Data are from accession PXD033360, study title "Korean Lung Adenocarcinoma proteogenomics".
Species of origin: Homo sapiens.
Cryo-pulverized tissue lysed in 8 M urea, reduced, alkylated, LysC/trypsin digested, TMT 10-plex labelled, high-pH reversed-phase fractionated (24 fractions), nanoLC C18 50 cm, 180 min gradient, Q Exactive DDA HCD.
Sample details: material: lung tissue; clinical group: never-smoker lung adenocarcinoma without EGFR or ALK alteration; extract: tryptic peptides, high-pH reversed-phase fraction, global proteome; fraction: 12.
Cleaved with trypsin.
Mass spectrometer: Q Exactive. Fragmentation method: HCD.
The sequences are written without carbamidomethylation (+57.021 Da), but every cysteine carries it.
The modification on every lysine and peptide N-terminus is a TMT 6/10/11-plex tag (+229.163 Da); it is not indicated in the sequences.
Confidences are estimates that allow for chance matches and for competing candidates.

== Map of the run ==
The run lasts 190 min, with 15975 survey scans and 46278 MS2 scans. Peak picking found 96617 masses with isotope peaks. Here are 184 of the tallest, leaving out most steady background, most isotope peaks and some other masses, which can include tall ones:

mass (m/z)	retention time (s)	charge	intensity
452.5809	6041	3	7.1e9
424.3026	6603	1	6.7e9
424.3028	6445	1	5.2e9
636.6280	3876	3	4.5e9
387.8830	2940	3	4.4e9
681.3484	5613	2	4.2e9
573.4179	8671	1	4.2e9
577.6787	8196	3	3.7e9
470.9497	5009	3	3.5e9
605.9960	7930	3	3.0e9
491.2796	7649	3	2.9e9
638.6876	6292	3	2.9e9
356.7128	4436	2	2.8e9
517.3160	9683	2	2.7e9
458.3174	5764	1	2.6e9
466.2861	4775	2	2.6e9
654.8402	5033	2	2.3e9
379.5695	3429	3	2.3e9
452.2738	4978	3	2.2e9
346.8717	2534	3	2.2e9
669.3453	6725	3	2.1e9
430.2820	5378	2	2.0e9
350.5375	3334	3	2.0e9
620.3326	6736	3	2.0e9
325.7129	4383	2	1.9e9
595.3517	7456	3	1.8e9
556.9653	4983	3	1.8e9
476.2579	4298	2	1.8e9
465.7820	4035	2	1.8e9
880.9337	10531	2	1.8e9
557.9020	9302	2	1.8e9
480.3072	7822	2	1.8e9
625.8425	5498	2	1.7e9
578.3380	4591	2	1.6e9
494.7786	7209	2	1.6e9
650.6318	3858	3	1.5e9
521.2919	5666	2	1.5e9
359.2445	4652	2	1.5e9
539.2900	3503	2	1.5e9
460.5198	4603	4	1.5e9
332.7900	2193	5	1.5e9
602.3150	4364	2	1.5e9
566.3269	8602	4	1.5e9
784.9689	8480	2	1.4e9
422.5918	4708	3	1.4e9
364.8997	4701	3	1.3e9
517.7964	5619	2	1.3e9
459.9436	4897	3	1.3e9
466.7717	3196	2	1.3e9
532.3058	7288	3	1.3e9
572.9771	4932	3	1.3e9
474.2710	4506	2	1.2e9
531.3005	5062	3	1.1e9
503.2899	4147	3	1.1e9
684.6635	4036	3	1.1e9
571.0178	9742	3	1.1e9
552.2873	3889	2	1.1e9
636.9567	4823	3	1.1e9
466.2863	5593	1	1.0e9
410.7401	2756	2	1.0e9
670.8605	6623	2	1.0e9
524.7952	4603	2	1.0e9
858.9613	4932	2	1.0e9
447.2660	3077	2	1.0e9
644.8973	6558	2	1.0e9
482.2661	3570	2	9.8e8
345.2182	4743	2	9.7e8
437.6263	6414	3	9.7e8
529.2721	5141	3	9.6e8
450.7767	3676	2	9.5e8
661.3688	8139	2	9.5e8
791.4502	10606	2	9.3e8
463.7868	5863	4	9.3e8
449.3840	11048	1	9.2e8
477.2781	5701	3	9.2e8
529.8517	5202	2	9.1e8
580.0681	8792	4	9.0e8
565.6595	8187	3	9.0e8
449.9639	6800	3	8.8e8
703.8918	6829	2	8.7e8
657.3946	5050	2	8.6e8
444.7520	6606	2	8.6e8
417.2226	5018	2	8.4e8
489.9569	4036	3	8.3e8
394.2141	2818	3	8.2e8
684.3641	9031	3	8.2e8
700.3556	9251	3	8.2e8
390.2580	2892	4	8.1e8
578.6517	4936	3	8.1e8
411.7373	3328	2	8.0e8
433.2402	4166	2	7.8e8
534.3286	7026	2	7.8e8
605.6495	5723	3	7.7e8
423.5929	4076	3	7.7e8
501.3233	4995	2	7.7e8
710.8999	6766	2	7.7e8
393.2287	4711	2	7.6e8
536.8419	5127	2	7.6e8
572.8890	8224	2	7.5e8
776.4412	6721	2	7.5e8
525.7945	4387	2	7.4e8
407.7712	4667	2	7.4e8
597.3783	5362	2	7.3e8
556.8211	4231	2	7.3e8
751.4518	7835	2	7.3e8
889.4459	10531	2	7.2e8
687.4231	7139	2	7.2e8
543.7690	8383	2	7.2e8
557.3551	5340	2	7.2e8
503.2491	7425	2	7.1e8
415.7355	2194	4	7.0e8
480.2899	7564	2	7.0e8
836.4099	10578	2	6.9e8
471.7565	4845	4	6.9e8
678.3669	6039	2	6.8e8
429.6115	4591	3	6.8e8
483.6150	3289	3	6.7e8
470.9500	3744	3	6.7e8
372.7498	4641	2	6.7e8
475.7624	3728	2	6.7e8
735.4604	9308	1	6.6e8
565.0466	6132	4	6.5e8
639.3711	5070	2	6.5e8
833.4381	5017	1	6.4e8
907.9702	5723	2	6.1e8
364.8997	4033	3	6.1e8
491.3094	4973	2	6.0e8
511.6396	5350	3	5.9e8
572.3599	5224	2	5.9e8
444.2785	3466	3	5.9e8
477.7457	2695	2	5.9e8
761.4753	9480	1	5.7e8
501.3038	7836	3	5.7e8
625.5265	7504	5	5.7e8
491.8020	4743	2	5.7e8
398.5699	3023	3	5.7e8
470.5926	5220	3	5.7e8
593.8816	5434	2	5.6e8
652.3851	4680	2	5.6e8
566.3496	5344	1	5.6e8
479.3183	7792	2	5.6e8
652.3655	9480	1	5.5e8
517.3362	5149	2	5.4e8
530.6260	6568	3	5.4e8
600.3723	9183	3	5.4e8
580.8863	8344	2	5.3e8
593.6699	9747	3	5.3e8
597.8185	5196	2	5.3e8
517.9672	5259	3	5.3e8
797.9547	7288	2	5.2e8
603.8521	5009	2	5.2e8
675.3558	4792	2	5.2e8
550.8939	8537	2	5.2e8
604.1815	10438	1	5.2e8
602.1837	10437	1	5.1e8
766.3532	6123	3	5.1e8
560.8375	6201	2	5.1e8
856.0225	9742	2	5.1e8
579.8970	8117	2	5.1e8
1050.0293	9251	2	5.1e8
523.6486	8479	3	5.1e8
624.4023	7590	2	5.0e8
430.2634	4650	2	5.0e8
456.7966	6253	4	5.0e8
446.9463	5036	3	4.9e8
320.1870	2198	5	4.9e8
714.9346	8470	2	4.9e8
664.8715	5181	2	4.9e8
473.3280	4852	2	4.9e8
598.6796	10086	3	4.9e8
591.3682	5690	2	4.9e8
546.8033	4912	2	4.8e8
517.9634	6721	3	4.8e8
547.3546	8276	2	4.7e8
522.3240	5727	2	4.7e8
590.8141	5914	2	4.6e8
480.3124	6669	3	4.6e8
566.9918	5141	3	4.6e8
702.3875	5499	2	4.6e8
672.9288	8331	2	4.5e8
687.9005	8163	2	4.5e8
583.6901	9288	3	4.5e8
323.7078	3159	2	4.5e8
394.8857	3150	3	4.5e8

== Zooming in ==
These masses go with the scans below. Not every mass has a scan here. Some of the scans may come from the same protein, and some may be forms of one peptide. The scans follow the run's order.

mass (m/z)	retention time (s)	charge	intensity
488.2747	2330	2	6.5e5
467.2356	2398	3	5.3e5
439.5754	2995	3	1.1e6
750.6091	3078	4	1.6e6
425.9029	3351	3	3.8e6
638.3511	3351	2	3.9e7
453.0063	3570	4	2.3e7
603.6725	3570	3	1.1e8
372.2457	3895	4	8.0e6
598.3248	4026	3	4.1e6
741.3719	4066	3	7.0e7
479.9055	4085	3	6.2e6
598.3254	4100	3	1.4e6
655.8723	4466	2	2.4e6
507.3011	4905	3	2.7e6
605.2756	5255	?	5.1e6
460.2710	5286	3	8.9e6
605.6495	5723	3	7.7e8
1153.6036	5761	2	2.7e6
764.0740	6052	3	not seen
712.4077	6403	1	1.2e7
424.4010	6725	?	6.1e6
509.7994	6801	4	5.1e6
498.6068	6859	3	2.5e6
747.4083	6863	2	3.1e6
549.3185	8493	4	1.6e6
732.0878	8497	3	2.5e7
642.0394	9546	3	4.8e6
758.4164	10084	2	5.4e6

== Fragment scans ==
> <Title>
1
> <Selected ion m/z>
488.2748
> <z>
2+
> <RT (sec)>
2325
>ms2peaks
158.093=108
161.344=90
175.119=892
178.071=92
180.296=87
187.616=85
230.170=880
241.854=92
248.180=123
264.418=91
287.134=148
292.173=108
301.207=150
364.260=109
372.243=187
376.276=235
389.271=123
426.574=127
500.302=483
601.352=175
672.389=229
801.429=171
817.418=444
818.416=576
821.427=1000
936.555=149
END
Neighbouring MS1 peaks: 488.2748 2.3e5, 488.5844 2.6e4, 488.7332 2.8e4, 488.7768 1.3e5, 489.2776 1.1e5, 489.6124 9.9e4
Possible identities:
  AAQTAER - 99%
From: Cdc42-interacting protein 4 (TRIP10, Q15642)
Labelled peaks:
y1 +R	175.119
b1 +A	301.207
b2 +A	372.243
b3 +Q	500.302
b4 +T	601.352
b5 +A	672.389
b6 +E	801.429
y1-NH3	158.093
y2-NH3	287.134
whole tag	230.170

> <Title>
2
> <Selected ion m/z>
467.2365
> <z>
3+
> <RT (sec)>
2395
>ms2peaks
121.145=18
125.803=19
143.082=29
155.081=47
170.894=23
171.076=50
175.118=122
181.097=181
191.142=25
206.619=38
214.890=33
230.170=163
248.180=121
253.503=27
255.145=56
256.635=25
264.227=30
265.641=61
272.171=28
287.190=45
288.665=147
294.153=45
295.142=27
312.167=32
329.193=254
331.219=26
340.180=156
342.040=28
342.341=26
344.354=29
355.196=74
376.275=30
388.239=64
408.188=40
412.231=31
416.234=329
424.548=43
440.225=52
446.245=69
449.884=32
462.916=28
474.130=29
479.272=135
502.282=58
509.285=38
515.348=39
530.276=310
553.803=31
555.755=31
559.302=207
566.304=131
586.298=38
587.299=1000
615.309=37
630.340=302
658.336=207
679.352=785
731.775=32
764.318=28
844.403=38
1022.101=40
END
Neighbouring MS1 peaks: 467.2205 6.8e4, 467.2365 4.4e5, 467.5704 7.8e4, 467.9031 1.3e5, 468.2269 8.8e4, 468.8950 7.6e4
Possible identities:
  GENGAPGQMGPR - 99%
From: Collagen alpha-1(I) chain (COL1A1, P02452)
Labelled peaks:
y1 +R	175.118
y2 +P	272.171
y3 +G	329.193
b1 +G	287.190
b2 +E	416.234
b3 +N	530.276
b4 +G	587.299
b5 +A	658.336
y2-NH3	255.145
y3-NH3	312.167
a2	388.239
a3	502.282
a4	559.302
a5	630.340
int PG	155.081
whole tag	230.170

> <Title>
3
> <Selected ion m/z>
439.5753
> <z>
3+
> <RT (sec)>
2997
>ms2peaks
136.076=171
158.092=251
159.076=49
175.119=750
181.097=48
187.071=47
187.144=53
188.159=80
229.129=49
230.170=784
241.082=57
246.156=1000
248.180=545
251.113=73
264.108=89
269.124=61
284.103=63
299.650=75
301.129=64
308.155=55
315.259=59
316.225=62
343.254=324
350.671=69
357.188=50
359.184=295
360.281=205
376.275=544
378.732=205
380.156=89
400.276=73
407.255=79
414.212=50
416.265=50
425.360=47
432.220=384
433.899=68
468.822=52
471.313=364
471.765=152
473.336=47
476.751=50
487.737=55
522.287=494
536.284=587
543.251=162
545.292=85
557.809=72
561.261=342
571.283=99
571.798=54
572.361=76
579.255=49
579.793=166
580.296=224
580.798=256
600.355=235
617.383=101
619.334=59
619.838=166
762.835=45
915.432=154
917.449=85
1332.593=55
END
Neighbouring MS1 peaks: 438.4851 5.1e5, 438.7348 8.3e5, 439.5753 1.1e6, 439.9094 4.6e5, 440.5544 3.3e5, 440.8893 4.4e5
Possible identities:
  LQEREGEAR - 99%
From: Rho guanine nucleotide exchange factor 18 (ARHGEF18, Q6ZSZ5)
Labelled peaks:
y1 +R	175.119
y2 +A	246.156
y4 +GE	432.220
y5 +E	561.261
y6 2+ +R	359.184
y8 2+ +QE	487.737
b1 +L	343.254
b2 +Q	471.313
b3 +E	600.355
b4 2+ +R	378.732
b6 2+ +EG	471.765
b7 2+ +E	536.284
b8 2+ +A	571.798
y1-NH3	158.092
y2-NH3	229.129
y3-H2O	357.188
y4-H2O	414.212
y5-H2O	543.251
y6-NH3 2+	350.671
a1	315.259
a3	572.361
precursor-NH3 3+	433.899
int EG-CO	159.076
int EG	187.071
whole tag	230.170

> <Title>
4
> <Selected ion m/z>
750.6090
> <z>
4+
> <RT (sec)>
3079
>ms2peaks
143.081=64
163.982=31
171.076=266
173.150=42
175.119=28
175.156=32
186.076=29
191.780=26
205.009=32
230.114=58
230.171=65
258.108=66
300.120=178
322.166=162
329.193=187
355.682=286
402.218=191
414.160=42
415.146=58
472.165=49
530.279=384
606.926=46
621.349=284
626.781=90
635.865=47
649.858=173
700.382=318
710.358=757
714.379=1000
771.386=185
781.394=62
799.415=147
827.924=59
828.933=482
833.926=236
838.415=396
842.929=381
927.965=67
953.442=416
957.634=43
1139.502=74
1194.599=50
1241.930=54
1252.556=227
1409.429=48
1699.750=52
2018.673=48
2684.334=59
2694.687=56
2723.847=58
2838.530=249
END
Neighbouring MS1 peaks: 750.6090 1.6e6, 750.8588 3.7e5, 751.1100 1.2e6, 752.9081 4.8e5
Possible identities:
  GDAGP[Oxidation]AGP[Oxidation]KGEP[Oxidation]GSP[Oxidation]GENGAP[Oxidation]GQM[Oxidation]GPR - 40%
From: Collagen alpha-1(I) chain (COL1A1, P02452), if the peptide is right
Labelled peaks:
y1 +R	175.119
y3 +GP	329.193
b2 +GD	402.218
b4 +AG	530.279
b7 +P[Oxidation]AG	771.386
b9 2+ +P[Oxidation]K	621.349
b10 2+ +G	649.858
b11 2+ +E	714.379
b13 2+ +P[Oxidation]G	799.415
b14 2+ +S	842.929
b16 2+ +P[Oxidation]G	927.965
y7-CH4SO	710.358
y8-CH4SO	781.394
y9-CH4SO	838.415
b14-H2O 2+	833.926
int P[Oxidation]GS	258.108
int GEP[Oxidation]	300.120
int P[Oxidation]GEN	414.160
whole tag	230.171

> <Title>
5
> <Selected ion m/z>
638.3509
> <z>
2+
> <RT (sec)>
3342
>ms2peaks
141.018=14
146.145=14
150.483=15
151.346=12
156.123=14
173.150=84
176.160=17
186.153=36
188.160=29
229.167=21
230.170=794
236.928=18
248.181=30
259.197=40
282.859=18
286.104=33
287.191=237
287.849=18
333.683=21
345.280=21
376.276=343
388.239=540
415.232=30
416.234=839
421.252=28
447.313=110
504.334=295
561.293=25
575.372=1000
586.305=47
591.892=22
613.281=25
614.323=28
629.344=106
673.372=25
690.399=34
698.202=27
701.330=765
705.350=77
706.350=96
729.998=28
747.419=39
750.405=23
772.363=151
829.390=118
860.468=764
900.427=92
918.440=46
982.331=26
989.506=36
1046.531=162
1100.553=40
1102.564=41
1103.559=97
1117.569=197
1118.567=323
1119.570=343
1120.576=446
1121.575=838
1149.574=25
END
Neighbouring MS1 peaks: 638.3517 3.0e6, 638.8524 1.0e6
Possible identities:
  GEP[Oxidation]GDAGAK - 90%
From: Collagen alpha-1(I) chain (COL1A1, P02452)
Labelled peaks:
y1 +K	376.276
y2 +A	447.313
y3 +G	504.334
y4 +A	575.372
y5 +D	690.399
y6 +G	747.419
y7 +P[Oxidation]	860.468
y8 +E	989.506
b1 +G	287.191
b2 +E	416.234
b4 +P[Oxidation]G	586.305
b5 +D	701.330
b6 +A	772.363
b7 +G	829.390
b8 +A	900.427
y5-NH3	673.372
a1	259.197
a2	388.239
precursor-H2O 2+	629.344
int P[Oxidation]GD	286.104
whole tag	230.170

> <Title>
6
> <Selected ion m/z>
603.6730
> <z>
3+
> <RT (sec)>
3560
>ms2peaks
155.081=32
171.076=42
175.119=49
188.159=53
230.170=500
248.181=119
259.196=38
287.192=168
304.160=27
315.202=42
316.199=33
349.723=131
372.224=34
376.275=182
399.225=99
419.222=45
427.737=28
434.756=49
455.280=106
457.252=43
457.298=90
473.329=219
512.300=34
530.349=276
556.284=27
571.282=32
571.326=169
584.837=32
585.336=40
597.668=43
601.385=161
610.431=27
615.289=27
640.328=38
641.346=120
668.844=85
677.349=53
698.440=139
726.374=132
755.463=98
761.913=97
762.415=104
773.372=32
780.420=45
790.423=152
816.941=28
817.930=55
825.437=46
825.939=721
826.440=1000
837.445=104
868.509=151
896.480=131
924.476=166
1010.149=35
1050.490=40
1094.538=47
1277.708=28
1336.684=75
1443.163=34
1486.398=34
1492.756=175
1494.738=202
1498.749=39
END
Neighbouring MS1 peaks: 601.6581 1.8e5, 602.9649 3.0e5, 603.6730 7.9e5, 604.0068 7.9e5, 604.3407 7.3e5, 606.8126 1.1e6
Possible identities:
  GPAGERGSP[Oxidation]GPAGPK - 90%
From: Collagen alpha-1(I) chain (COL1A1, P02452)
Labelled peaks:
y1 +K	376.275
y2 +P	473.329
y3 +G	530.349
y4 +A	601.385
y5 +P	698.440
y5 2+	349.723
y6 +G	755.463
y7 +P[Oxidation]	868.509
y7 2+	434.756
y10 2+ +RGS	584.837
y14 2+	761.913
b1 +G	287.192
b3 +PA	455.280
b4 +G	512.300
b5 +E	641.346
b6 2+ +R	399.225
b7 2+ +G	427.737
b10 2+ +SP[Oxidation]G	556.284
b12 2+ +PA	640.328
b13 +G	1336.684
b13 2+	668.844
b6-NH3	780.420
b7-NH3	837.445
b7-NH3 2+	419.222
b8-NH3	924.476
b10-NH3	1094.538
a1	259.196
precursor-H2O 3+	597.668
whole tag	230.170
y10 2+ isotope	585.336
y14 2+ isotope	762.415

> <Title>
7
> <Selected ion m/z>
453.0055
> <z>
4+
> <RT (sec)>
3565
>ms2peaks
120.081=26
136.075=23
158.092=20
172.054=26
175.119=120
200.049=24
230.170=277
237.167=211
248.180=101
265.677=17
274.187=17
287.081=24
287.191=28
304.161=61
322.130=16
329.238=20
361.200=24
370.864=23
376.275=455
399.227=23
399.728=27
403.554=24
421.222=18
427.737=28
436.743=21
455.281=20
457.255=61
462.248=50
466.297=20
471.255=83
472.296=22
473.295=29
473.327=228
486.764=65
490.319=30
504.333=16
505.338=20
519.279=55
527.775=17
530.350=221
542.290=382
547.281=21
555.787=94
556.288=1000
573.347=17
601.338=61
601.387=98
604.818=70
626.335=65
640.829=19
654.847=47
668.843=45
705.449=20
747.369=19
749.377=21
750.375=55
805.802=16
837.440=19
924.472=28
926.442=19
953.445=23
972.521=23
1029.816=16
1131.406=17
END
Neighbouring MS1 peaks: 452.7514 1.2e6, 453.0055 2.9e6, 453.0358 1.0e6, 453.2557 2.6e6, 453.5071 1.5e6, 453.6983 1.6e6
Same neutral mass as scan 6, in a different charge state and at about the same time. Shared peaks include scan 6's b6 2+, b7 2+, b10 2+, b13 2+, y1, y2, y3 and y4.
Possible identities:
  GPAGERGSP[Oxidation]GPAGPK - 90%
From: Collagen alpha-1(I) chain (COL1A1, P02452)
Labelled peaks:
y1 +K	376.275
y2 +P	473.327
y2 2+	237.167
y3 +G	530.350
y3 2+	265.677
y4 +A	601.387
b1 +G	287.191
b3 +PA	455.281
b6 2+ +GER	399.227
b7 2+ +G	427.737
b8 2+ +S	471.255
b9 2+ +P[Oxidation]	527.775
b10 2+ +G	556.288
b11 2+ +P	604.818
b13 2+ +AG	668.843
b7-NH3	837.440
b8-NH3	924.472
b8-H2O 2+	462.248
b10-H2O 2+	547.281
whole tag	230.170

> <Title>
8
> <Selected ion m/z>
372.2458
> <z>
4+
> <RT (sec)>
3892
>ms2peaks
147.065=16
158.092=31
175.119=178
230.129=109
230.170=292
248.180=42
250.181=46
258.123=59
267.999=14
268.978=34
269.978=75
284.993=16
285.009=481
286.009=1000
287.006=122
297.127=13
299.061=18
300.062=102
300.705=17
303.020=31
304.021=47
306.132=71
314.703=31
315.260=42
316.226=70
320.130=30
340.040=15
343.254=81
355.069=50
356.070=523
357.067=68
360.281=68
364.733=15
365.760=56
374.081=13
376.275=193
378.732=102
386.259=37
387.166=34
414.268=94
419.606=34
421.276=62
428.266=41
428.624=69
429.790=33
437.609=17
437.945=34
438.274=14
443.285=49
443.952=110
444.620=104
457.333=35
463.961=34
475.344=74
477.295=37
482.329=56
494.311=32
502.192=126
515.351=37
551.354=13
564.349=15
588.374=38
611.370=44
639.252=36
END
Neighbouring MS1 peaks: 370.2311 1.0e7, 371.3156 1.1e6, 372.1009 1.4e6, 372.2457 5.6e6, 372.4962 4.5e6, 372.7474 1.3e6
Possible identities:
  LREQVVKR - 99%
From: Aldo-keto reductase family 1 member B1 (AKR1B1, P15121)
Labelled peaks:
y1 +R	175.119
y3 2+ +VK	316.226
y4 2+ +V	365.760
y5 2+ +Q	429.790
y6 2+ +E	494.311
b1 +L	343.254
b2 2+ +R	250.181
b3 2+ +E	314.703
b4 2+ +Q	378.732
b5 2+ +V	428.266
y1-NH3	158.092
y2-NH3	515.351
y5-NH3 2+	421.276
b2-NH3	482.329
b3-NH3	611.370
a1	315.260
whole tag	230.170

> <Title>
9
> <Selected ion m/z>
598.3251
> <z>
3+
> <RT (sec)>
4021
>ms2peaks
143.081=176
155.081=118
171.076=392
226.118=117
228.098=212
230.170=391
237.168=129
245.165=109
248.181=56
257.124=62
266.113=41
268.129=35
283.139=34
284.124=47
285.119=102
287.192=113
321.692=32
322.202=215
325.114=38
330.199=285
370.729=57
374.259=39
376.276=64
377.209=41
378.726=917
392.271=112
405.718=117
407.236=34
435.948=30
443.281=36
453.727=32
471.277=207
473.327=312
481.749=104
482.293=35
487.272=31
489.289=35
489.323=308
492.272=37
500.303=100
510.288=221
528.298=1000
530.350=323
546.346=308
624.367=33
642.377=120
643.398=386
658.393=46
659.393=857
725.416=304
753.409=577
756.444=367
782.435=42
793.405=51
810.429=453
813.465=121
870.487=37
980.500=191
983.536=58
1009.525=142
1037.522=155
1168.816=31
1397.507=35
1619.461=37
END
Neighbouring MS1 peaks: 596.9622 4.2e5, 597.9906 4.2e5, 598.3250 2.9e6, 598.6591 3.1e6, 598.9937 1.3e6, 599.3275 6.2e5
Possible identities:
  GPSGPQGP[Oxidation]GGPP[Oxidation]GP[Oxidation]K - 40%
  GPSGPQGP[Oxidation]GGP[Oxidation]P[Oxidation]GPK - 35%
The peaks do not settle the modification site.
From: Collagen alpha-1(I) chain (COL1A1, P02452), if the peptide is right
Labelled peaks (top candidate):
y1 +K	376.276
y2 +P[Oxidation]	489.323
y2 2+	245.165
y3 +G	546.346
y4 +P[Oxidation]	659.393
y4 2+	330.199
y5 +P	756.444
y5 2+	378.726
y6 +G	813.465
y6 2+	407.236
y7 +G	870.487
y8 +P[Oxidation]	983.536
y8 2+	492.272
b1 +G	287.192
b3 +PS	471.277
b4 +G	528.298
b6 +PQ	753.409
b7 +G	810.429
b9 +P[Oxidation]G	980.500
b10 +G	1037.522
b4-H2O	510.288
b7-NH3	793.405
a3	443.281
a4	500.303
a6	725.416
a7	782.435
a10	1009.525
int GP[Oxidation]-CO	143.081
int GP	155.081
int GP[Oxidation]	171.076
int PQ	226.118
int GP[Oxidation]G	228.098
int GPP[Oxidation]	268.129
int GPQ	283.139
int P[Oxidation]GP[Oxidation]	284.124
int GP[Oxidation]GG	285.119
whole tag	230.170

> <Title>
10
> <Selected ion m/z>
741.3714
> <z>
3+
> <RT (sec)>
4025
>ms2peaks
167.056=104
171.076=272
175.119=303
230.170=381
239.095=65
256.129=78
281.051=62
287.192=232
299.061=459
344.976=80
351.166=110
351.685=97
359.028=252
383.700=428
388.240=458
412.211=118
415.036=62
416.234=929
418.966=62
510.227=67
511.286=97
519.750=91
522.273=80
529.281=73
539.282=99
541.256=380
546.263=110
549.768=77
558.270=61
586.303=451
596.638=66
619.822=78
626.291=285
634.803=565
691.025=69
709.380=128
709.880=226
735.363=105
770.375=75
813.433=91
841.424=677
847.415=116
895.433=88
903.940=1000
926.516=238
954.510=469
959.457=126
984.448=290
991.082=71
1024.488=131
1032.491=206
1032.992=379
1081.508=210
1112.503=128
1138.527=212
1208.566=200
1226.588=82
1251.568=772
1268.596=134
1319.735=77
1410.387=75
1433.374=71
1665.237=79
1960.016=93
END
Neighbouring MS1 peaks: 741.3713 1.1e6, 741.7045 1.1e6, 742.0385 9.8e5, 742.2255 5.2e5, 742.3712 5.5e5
Possible identities:
  GEP[Oxidation]GPTGLP[Oxidation]GPP[Oxidation]GERGGP[Oxidation]GSR - 75%
From: Collagen alpha-1(I) chain (COL1A1, P02452), if the peptide is right
Labelled peaks:
y1 +R	175.119
y6	546.263
y7 2+ +R	351.685
y11 2+	549.768
y13 +P[Oxidation]G	1268.596
y13 2+	634.803
y16 2+ +TGL	770.375
y18 2+ +GP	847.415
y19 2+ +P[Oxidation]	903.940
b1 +G	287.192
b2 +E	416.234
b3 +P[Oxidation]	529.281
b4 +G	586.303
b7 +PTG	841.424
b8 +L	954.510
b20 2+	1024.488
y10-NH3	984.448
y11-NH3	1081.508
y11-NH3 2+	541.256
y12-NH3	1138.527
y13-NH3	1251.568
y13-NH3 2+	626.291
y19-NH3 2+	895.433
y20-H2O 2+	959.457
a2	388.240
a7	813.433
a8	926.516
precursor-H2O 3+	735.363
int P[Oxidation]G	171.076
int GPT	256.129
int P[Oxidation]GPTGL	539.282
whole tag	230.170

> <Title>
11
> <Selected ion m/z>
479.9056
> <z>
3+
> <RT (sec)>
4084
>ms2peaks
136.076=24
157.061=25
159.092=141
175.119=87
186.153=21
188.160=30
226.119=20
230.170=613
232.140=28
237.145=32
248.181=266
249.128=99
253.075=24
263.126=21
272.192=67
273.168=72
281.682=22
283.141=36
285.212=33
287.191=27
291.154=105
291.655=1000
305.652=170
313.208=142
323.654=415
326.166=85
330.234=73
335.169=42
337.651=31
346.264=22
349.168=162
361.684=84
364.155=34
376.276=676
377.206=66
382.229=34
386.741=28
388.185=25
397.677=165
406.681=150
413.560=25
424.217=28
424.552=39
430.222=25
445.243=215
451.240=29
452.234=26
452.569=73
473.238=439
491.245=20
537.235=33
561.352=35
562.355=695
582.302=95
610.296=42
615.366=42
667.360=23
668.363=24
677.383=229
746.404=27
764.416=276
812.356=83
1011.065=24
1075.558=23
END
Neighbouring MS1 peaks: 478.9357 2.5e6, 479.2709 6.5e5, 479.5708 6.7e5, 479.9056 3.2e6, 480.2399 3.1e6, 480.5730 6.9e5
Possible identities:
  M[Oxidation]CHSDWK - 99%
From: Collagen alpha-1(I) chain (COL1A1, P02452)
Labelled peaks:
y1 +K	376.276
y2 +W	562.355
y2 2+	281.682
y3 +D	677.383
y4 +S	764.416
y5 2+ +H	451.240
b1 +M[Oxidation]	377.206
b2 +C	537.235
b3 2+ +H	337.651
y2-NH3 2+	273.168
y4-H2O	746.404
b2-CH4SO	473.238
b3-CH4SO	610.296
b5-CH4SO	812.356
imm W	159.092
whole tag	230.170

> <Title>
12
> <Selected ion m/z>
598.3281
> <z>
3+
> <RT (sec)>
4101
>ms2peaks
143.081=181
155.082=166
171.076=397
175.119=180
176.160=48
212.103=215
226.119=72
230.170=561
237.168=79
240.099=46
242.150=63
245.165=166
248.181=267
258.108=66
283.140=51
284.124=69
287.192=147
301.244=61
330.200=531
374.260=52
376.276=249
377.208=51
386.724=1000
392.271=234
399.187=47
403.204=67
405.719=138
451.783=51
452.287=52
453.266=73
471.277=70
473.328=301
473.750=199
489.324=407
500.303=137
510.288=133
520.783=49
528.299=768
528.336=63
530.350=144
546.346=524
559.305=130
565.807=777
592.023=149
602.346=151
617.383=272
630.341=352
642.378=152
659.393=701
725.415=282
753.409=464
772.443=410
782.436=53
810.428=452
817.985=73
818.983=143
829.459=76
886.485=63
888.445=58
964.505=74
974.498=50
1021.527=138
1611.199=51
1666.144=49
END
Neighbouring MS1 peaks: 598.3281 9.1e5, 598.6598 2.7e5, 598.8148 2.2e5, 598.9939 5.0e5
Possible identities:
  GPSGPQGPGGP[Oxidation]P[Oxidation]GP[Oxidation]K - 40%
From: Collagen alpha-1(I) chain (COL1A1, P02452), if the peptide is right
Labelled peaks:
y1 +K	376.276
y2 +P[Oxidation]	489.324
y2 2+	245.165
y3 +G	546.346
y4 +P[Oxidation]	659.393
y4 2+	330.200
y5 +P[Oxidation]	772.443
y5 2+	386.724
y6 +G	829.459
y7 +G	886.485
y9 2+ +GP	520.783
b1 +G	287.192
b3 +PS	471.277
b4 +G	528.299
b6 +PQ	753.409
b7 +G	810.428
b9 +PG	964.505
b10 +G	1021.527
y3-H2O	528.336
b3-H2O	453.266
b4-H2O	510.288
a4	500.303
a6	725.415
a7	782.436
int GP[Oxidation]-CO	143.081
int GP	155.082
int GP[Oxidation]	171.076
int GPG	212.103
int PQ	226.119
int GPQ	283.140
int GP[Oxidation]P[Oxidation]	284.124
whole tag	230.170

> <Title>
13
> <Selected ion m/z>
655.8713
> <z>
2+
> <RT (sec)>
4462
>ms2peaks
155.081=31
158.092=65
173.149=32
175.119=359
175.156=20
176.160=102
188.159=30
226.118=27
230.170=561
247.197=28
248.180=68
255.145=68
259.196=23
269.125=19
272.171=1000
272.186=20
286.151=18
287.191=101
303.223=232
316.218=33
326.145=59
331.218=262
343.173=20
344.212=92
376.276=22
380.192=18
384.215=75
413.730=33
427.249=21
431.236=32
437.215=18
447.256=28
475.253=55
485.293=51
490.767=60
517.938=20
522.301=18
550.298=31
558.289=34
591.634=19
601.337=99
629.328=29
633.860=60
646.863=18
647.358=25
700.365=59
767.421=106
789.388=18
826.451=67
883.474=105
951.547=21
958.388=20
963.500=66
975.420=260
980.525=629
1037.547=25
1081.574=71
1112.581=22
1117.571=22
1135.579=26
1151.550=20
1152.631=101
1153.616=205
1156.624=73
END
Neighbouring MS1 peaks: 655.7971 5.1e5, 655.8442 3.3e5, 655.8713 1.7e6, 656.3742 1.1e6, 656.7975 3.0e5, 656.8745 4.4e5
Possible identities:
  TPGPQGIAGQR - 99%
From: Collagen alpha-1(I) chain (COL1A1, P02452)
Labelled peaks:
y1 +R	175.119
y4 +AGQ	431.236
y6 +GI	601.337
y8 +PQ	826.451
y8 2+	413.730
y9 +G	883.474
y10 +P	980.525
y10 2+	490.767
b1 +T	331.218
b3 +PG	485.293
b6 +PQG	767.421
b8 +IA	951.547
y1-NH3	158.092
y2-NH3	286.151
y3-NH3	343.173
y10-NH3	963.500
a1	303.223
precursor-H2O 2+	646.863
precursor-NH3 2+	647.358
int PGPQ	380.192
int PGPQG	437.215
int PGPQGI	550.298
whole tag	230.170

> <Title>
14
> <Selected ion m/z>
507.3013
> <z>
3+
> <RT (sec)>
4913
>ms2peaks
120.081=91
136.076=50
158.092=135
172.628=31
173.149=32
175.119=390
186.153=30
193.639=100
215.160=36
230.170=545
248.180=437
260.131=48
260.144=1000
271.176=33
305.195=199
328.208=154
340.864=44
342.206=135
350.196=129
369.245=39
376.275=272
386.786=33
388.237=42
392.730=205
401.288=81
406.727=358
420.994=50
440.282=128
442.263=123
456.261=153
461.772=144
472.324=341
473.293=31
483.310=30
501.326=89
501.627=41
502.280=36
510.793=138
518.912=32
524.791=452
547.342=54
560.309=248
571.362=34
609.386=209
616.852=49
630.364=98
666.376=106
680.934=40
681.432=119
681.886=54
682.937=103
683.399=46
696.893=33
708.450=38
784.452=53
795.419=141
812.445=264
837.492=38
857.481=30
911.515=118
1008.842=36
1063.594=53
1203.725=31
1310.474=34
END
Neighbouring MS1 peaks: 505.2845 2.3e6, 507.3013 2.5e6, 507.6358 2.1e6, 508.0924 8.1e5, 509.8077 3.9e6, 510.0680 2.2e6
Possible identities:
  RAPEEVHALLR - 99%
From: Protein C-mannosyl-transferase DPY19L3 (DPY19L3, Q6ZPD9)
Labelled peaks:
y1 +R	175.119
y3 +LL	401.288
y4 +A	472.324
y5 +H	609.386
y5 2+	305.195
y6 +V	708.450
y7 +E	837.492
y9 +PE	1063.594
b1 2+ +R	193.639
b4 +APE	683.399
b4 2+	342.206
b5 +E	812.445
b5 2+	406.727
b6 +V	911.515
b6 2+	456.261
b7 2+ +H	524.791
b8 2+ +A	560.309
b9 2+ +L	616.852
y1-NH3	158.092
y2-NH3	271.176
b2-NH3	440.282
b4-NH3	666.376
b5-NH3	795.419
a5	784.452
precursor-NH3 3+	501.627
whole tag	230.170

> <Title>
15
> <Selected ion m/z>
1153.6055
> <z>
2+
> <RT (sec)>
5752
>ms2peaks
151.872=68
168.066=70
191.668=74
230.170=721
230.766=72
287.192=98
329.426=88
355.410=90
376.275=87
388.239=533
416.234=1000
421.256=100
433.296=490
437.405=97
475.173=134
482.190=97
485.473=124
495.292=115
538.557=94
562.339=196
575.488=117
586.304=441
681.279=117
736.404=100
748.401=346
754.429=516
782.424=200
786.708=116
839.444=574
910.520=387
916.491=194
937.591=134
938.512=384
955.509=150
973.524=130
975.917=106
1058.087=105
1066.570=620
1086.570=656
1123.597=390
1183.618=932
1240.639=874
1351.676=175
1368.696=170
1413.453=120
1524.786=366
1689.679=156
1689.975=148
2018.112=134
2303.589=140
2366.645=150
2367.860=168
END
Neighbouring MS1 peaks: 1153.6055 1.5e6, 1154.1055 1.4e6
Possible identities:
  GEP[Oxidation]GPVGVQGPP[Oxidation]GPAGEEGK - 70%
From: Collagen alpha-1(I) chain (COL1A1, P02452), if the peptide is right
Labelled peaks:
y1 +K	376.275
y2 +G	433.296
y3 +E	562.339
y5 +GE	748.401
y7 +PA	916.491
y8 +G	973.524
y9 +P[Oxidation]	1086.570
y10 +P	1183.618
y11 +G	1240.639
y12 +Q	1368.696
y14 +GV	1524.786
b1 +G	287.192
b2 +E	416.234
b4 +P[Oxidation]G	586.304
b6 +PV	782.424
b7 +G	839.444
b8 +V	938.512
b9 +Q	1066.570
b10 +G	1123.597
y8-H2O	955.509
y12-NH3	1351.676
a2	388.239
a6	754.429
a8	910.520
whole tag	230.170

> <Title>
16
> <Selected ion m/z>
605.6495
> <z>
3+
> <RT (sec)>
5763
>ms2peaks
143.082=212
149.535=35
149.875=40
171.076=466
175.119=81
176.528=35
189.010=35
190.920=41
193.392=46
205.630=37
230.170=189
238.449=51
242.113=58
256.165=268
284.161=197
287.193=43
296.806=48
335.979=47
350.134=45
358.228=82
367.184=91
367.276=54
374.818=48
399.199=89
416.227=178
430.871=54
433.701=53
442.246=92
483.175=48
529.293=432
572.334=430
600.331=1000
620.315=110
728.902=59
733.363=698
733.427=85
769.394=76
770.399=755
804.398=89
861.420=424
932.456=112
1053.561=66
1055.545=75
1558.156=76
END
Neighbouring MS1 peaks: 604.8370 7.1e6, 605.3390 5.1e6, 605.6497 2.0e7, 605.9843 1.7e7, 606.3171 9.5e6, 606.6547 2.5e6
Possible identities:
  GANGAP[Oxidation]GIAGAP[Oxidation]GFP[Oxidation]GAR - 75%
From: Collagen alpha-1(I) chain (COL1A1, P02452), if the peptide is right
Labelled peaks:
y1 +R	175.119
y4 +P[Oxidation]GA	416.227
y6 +GF	620.315
y7 +P[Oxidation]	733.363
y7 2+	367.184
y8 +A	804.398
y9 +G	861.420
y10 +A	932.456
b1 +G	287.193
b2 +A	358.228
b4 +NG	529.293
b5 +A	600.331
b7 +P[Oxidation]G	770.399
y4-NH3	399.199
a5	572.334
int P[Oxidation]G-CO	143.082
int P[Oxidation]G	171.076
int GAP[Oxidation]	242.113
int P[Oxidation]GI	284.161
whole tag	230.170

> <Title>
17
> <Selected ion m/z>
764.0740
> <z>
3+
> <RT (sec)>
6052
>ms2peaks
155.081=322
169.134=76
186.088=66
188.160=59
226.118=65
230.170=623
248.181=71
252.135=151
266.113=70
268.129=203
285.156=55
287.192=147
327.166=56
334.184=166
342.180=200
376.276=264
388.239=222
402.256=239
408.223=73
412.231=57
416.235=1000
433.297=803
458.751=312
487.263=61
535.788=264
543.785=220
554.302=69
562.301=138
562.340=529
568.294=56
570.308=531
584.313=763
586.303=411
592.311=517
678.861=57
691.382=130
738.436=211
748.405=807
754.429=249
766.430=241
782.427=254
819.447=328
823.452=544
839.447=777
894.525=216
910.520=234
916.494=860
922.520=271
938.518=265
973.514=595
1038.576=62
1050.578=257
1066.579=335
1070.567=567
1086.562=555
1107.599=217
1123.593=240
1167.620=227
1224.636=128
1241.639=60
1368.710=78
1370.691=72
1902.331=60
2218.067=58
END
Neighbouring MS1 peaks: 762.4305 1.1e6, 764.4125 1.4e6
Possible identities:
  GEP[Oxidation]GPVGVQGPPGPAGEEGK - 45%
  GEPGPVGVQGPP[Oxidation]GPAGEEGK - 15%
The peaks do not settle the modification site.
From: Collagen alpha-1(I) chain (COL1A1, P02452), if the peptide is right
Labelled peaks (top candidate):
y1 +K	376.276
y2 +G	433.297
y3 +E	562.340
y4 +E	691.382
y5 +G	748.405
y6 +A	819.447
y7 +P	916.494
y7 2+	458.751
y8 +G	973.514
y8 2+	487.263
y9 +P	1070.567
y9 2+	535.788
y10 +P	1167.620
y10 2+	584.313
y11 +G	1224.636
b1 +G	287.192
b2 +E	416.235
b4 +P[Oxidation]G	586.303
b6 +PV	782.427
b7 +G	839.447
b8 +V	938.518
b9 +Q	1066.579
b10 +G	1123.593
b4-H2O	568.294
a2	388.239
a6	754.429
a8	910.520
a9	1038.576
int GP	155.081
int QG	186.088
int GPA	226.118
int GPP	252.135
int P[Oxidation]GP	268.129
int GVQ	285.156
int GVQG	342.180
whole tag	230.170

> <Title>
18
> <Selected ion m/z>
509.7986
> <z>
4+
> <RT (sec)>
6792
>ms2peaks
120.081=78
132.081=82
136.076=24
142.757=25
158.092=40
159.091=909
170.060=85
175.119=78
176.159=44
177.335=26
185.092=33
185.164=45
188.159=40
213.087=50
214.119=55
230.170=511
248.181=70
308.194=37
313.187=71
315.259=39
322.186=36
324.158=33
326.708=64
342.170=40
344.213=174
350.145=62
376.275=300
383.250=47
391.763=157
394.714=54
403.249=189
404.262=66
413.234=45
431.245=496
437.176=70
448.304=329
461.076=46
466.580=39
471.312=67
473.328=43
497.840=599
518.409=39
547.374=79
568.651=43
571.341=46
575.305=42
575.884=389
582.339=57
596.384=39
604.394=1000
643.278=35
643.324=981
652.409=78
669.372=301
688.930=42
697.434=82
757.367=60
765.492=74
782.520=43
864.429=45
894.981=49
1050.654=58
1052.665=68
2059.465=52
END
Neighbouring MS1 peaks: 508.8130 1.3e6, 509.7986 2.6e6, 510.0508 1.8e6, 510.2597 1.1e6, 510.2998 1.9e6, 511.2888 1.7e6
Possible identities:
  NSPDWGGVVILHRK - 99%
From: Alanyl-tRNA editing protein Aarsd1 (AARSD1, Q9BTE6)
Labelled peaks:
y1 +K	376.275
y4 +LHR	782.520
y4 2+	391.763
y5 2+ +I	448.304
y6 2+ +V	497.840
y7 2+ +V	547.374
y8 2+ +G	575.884
y9 2+ +G	604.394
y10 2+ +W	697.434
b1 +N	344.213
b2 +S	431.245
b4 +PD	643.324
y3-NH3	652.409
y3-NH3 2+	326.708
y4-NH3	765.492
y4-NH3 2+	383.250
b2-H2O	413.234
a2	403.249
int SP	185.092
int PD	213.087
int GGV	214.119
int GGVV	313.187
imm W	159.091
whole tag	230.170

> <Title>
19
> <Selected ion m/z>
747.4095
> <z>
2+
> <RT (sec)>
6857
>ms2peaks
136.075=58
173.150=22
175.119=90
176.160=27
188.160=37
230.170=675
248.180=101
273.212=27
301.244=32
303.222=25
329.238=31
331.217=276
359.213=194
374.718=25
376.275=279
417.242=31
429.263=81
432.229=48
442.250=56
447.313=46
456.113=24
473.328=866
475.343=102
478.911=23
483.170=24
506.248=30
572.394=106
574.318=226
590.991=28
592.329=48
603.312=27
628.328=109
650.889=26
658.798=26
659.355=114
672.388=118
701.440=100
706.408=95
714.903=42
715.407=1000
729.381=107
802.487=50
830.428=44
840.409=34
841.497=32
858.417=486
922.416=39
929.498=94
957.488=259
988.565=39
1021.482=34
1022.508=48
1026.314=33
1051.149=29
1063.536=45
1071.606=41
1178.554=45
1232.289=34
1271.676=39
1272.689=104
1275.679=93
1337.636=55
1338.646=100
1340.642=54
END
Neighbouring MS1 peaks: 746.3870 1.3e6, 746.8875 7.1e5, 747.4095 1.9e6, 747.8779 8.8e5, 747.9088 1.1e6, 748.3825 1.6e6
Possible identities:
  EM[Oxidation]WTEVPK - 99%
From: Small nuclear ribonucleoprotein Sm D2 (SNRPD2, P62316)
Labelled peaks:
y1 +K	376.275
y2 +P	473.328
y3 +V	572.394
y4 +E	701.440
y5 +T	802.487
y6 +W	988.565
b1 +E	359.213
b2 +M[Oxidation]	506.248
b5 +WTE	922.416
b6 +V	1021.482
y7-CH4SO	1071.606
b2-CH4SO	442.250
b3-CH4SO	628.328
b5-CH4SO	858.417
b6-CH4SO	957.488
a1	331.217
precursor-CH4SO 2+	715.407
whole tag	230.170

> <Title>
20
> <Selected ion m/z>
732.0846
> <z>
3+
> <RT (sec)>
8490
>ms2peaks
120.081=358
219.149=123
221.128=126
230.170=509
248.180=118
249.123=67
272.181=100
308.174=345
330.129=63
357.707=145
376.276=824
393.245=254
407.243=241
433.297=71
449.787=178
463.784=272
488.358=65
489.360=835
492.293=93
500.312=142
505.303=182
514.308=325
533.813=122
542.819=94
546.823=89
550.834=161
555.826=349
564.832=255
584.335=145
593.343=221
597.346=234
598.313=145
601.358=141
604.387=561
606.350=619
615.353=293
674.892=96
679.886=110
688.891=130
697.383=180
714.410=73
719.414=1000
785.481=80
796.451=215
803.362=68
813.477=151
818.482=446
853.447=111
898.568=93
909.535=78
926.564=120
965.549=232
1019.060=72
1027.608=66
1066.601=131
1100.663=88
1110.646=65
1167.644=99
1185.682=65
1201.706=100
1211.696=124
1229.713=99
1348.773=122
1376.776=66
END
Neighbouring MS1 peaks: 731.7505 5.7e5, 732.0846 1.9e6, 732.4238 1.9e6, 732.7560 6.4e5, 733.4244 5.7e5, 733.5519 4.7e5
Possible identities:
  NRDVVLTTTFVDDIK - 99%
From: Complement component C9 (C9, P02748)
Labelled peaks:
y1 +K	376.276
y2 +I	489.360
y3 +D	604.387
y4 +D	719.414
y5 +V	818.482
y6 +F	965.549
y7 +T	1066.601
y8 +T	1167.644
b2 +NR	500.312
b3 2+ +D	308.174
b4 +V	714.410
b4 2+	357.707
b5 +V	813.477
b5 2+	407.243
b6 +L	926.564
b6 2+	463.784
b7 +T	1027.608
b7 2+	514.308
b8 2+ +T	564.832
b9 +T	1229.713
b10 +F	1376.776
b10 2+	688.891
b13 2+ +VDD	853.447
b3-NH3	598.313
b4-NH3	697.383
b5-NH3	796.451
b6-NH3	909.535
b7-H2O 2+	505.303
b8-H2O	1110.646
b8-H2O 2+	555.826
b9-H2O	1211.696
b9-H2O 2+	606.350
b10-H2O 2+	679.886
a5	785.481
a6	898.568
a9	1201.706
a10	1348.773
int TF-CO	221.128
int TF	249.123
int VDD	330.129
imm F	120.081
whole tag	230.170

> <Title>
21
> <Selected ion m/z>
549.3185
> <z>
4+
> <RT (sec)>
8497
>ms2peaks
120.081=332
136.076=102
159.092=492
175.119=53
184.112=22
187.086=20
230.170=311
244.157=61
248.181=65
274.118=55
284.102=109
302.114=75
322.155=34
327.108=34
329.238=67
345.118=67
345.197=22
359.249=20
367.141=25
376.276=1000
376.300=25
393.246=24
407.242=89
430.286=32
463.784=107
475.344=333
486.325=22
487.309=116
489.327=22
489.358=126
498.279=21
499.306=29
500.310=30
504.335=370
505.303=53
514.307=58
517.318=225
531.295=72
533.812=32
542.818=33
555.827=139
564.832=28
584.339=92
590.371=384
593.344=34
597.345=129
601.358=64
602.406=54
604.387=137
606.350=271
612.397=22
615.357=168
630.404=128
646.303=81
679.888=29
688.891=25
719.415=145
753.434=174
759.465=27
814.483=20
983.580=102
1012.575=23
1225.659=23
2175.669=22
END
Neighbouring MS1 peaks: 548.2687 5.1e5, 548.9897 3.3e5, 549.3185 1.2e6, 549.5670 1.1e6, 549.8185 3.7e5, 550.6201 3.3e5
The same neutral mass as scan 20, at another charge and at about the same time. Shared peaks include that scan's b6 2+, b7 2+, b8 2+, b10 2+, y1, y2, y3 and y4.
Possible identities:
  NRDVVLTTTFVDDIK - 99%
From: Complement component C9 (C9, P02748)
Labelled peaks:
y1 +K	376.276
y2 +I	489.358
y3 +D	604.387
y4 +D	719.415
b2 +NR	500.310
b5 2+ +DVV	407.242
b6 2+ +L	463.784
b7 2+ +T	514.307
b8 2+ +T	564.832
b9 2+ +T	615.357
b10 2+ +F	688.891
y1-NH3	359.249
b7-H2O 2+	505.303
b8-H2O 2+	555.827
b9-H2O 2+	606.350
b10-H2O 2+	679.888
imm F	120.081
whole tag	230.170

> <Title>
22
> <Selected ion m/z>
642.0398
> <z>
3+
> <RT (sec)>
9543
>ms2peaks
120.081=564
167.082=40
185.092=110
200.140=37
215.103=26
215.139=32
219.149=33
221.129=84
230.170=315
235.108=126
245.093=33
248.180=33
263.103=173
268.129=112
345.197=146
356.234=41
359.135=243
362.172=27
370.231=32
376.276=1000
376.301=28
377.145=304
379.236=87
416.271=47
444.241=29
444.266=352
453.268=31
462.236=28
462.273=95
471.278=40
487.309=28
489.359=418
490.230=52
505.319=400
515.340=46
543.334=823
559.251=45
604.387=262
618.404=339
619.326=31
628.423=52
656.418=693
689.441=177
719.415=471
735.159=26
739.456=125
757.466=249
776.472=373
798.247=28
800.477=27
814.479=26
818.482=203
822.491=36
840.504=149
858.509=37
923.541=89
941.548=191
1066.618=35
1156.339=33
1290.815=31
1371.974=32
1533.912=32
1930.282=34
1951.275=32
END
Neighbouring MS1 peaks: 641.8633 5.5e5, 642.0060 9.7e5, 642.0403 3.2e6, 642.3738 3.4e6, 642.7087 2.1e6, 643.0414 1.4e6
Against scan 20, the neutral mass is about 270.13 Da lighter. Shared peaks include scan 20's y1, y2, y3, y4 and y5. Moved by the same mass: that scan's b4 to 444.266 (b2 here), b5 to 543.334 (b3 here), b6 to 656.418 (b4 here), b7 to 757.466 (b5 here).
Possible identities:
  DVVLTTTFVDDIK - 99%
From: Complement component C9 (C9, P02748)
Labelled peaks:
y1 +K	376.276
y2 +I	489.359
y3 +D	604.387
y4 +D	719.415
y5 +V	818.482
b1 +D	345.197
b2 +V	444.266
b3 +V	543.334
b4 +L	656.418
b5 +T	757.466
b6 +T	858.509
y5-H2O	800.477
b5-H2O	739.456
b6-H2O	840.504
b7-H2O	941.548
a2	416.271
a3	515.340
a4	628.423
int VD	215.103
int LT	215.139
int FVD	362.172
imm F	120.081
whole tag	230.170

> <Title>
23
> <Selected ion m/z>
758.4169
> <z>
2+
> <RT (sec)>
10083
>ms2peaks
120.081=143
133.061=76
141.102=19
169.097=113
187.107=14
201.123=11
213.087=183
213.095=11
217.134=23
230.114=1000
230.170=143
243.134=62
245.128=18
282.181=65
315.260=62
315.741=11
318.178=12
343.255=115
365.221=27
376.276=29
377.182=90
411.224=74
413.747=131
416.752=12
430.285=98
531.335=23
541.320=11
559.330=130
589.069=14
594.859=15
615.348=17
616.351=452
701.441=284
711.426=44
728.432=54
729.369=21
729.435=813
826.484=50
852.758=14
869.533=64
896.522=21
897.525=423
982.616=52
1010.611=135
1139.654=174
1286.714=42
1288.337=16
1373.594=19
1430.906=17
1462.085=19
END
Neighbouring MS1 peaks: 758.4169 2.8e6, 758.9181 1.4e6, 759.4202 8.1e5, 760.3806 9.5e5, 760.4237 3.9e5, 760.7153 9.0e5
Possible identities:
  ISEGLPALEFPN - 99%
From: Complement component C9 (C9, P02748)
Labelled peaks:
y1 +N	133.061
y2 +P	230.114
y3 +F	377.182
b1 +I	343.255
b2 +S	430.285
b3 +E	559.330
b4 +G	616.351
b5 +L	729.435
b6 +P	826.484
b7 +A	897.525
b8 +L	1010.611
b9 +E	1139.654
b10 +F	1286.714
y2-NH3	213.087
b3-H2O	541.320
b5-H2O	711.426
a1	315.260
a3	531.335
a5	701.441
a7	869.533
a8	982.616
int PA-CO	141.102
int PA	169.097
int FP-CO	217.134
int LE	243.134
int FP	245.128
int LPA	282.181
int PALE	411.224
imm F	120.081
whole tag	230.170

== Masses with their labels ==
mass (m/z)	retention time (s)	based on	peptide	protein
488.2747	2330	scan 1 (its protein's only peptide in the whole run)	AAQTAER	TRIP10 (rests on one peptide)
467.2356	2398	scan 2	GENGAPGQMGPR	COL1A1
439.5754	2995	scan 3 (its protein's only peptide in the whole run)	LQEREGEAR	ARHGEF18 (rests on one peptide)
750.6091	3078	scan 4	GDAGP[Oxidation]AGP[Oxidation]KGEP[Oxidation]GSP[Oxidation]GENGAP[Oxidation]GQM[Oxidation]GPR (only a guess)	COL1A1, if the peptide is right
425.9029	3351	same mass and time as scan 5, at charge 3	GEP[Oxidation]GDAGAK	COL1A1
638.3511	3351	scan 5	GEP[Oxidation]GDAGAK	COL1A1
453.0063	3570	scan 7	GPAGERGSP[Oxidation]GPAGPK	COL1A1
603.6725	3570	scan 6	GPAGERGSP[Oxidation]GPAGPK	COL1A1
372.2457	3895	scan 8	LREQVVKR	AKR1B1
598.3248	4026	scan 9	GPSGPQGP[Oxidation]GGPP[Oxidation]GP[Oxidation]K (only a guess)	COL1A1, if the peptide is right
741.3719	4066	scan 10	GEP[Oxidation]GPTGLP[Oxidation]GPP[Oxidation]GERGGP[Oxidation]GSR (uncertain)	COL1A1, if the peptide is right
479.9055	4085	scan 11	M[Oxidation]CHSDWK	COL1A1
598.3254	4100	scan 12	GPSGPQGPGGP[Oxidation]P[Oxidation]GP[Oxidation]K (only a guess)	COL1A1, if the peptide is right
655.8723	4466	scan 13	TPGPQGIAGQR	COL1A1
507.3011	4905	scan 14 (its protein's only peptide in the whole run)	RAPEEVHALLR	DPY19L3 (rests on one peptide)
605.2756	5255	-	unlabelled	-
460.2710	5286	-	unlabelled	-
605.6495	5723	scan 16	GANGAP[Oxidation]GIAGAP[Oxidation]GFP[Oxidation]GAR (uncertain)	COL1A1, if the peptide is right
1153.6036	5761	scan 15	GEP[Oxidation]GPVGVQGPP[Oxidation]GPAGEEGK (uncertain)	COL1A1, if the peptide is right
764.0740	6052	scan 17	GEP[Oxidation]GPVGVQGPPGPAGEEGK (only a guess)	COL1A1, if the peptide is right
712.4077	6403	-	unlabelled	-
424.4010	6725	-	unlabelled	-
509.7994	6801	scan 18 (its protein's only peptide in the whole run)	NSPDWGGVVILHRK	AARSD1 (rests on one peptide)
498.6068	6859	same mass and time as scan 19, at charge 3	EM[Oxidation]WTEVPK	SNRPD2
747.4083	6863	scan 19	EM[Oxidation]WTEVPK	SNRPD2
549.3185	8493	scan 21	NRDVVLTTTFVDDIK	C9
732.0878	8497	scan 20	NRDVVLTTTFVDDIK	C9
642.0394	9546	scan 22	DVVLTTTFVDDIK	C9
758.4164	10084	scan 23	ISEGLPALEFPN	C9

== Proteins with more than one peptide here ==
- Scans 2, 5, 6, 7, 11 and 13: 5 peptides of Collagen alpha-1(I) chain (COL1A1, P02452). These scans cover residues 293-304, 506-520, 827-835, 948-958 and 1264-1270 of its 1464 residues. Scans 4, 9, 10, 12, 15, 16 and 17 may belong here too.
- Scans 20, 21, 22 and 23: 3 peptides of Complement component C9 (C9, P02748). These scans cover residues 310-324 and 546-557 of its 559 residues.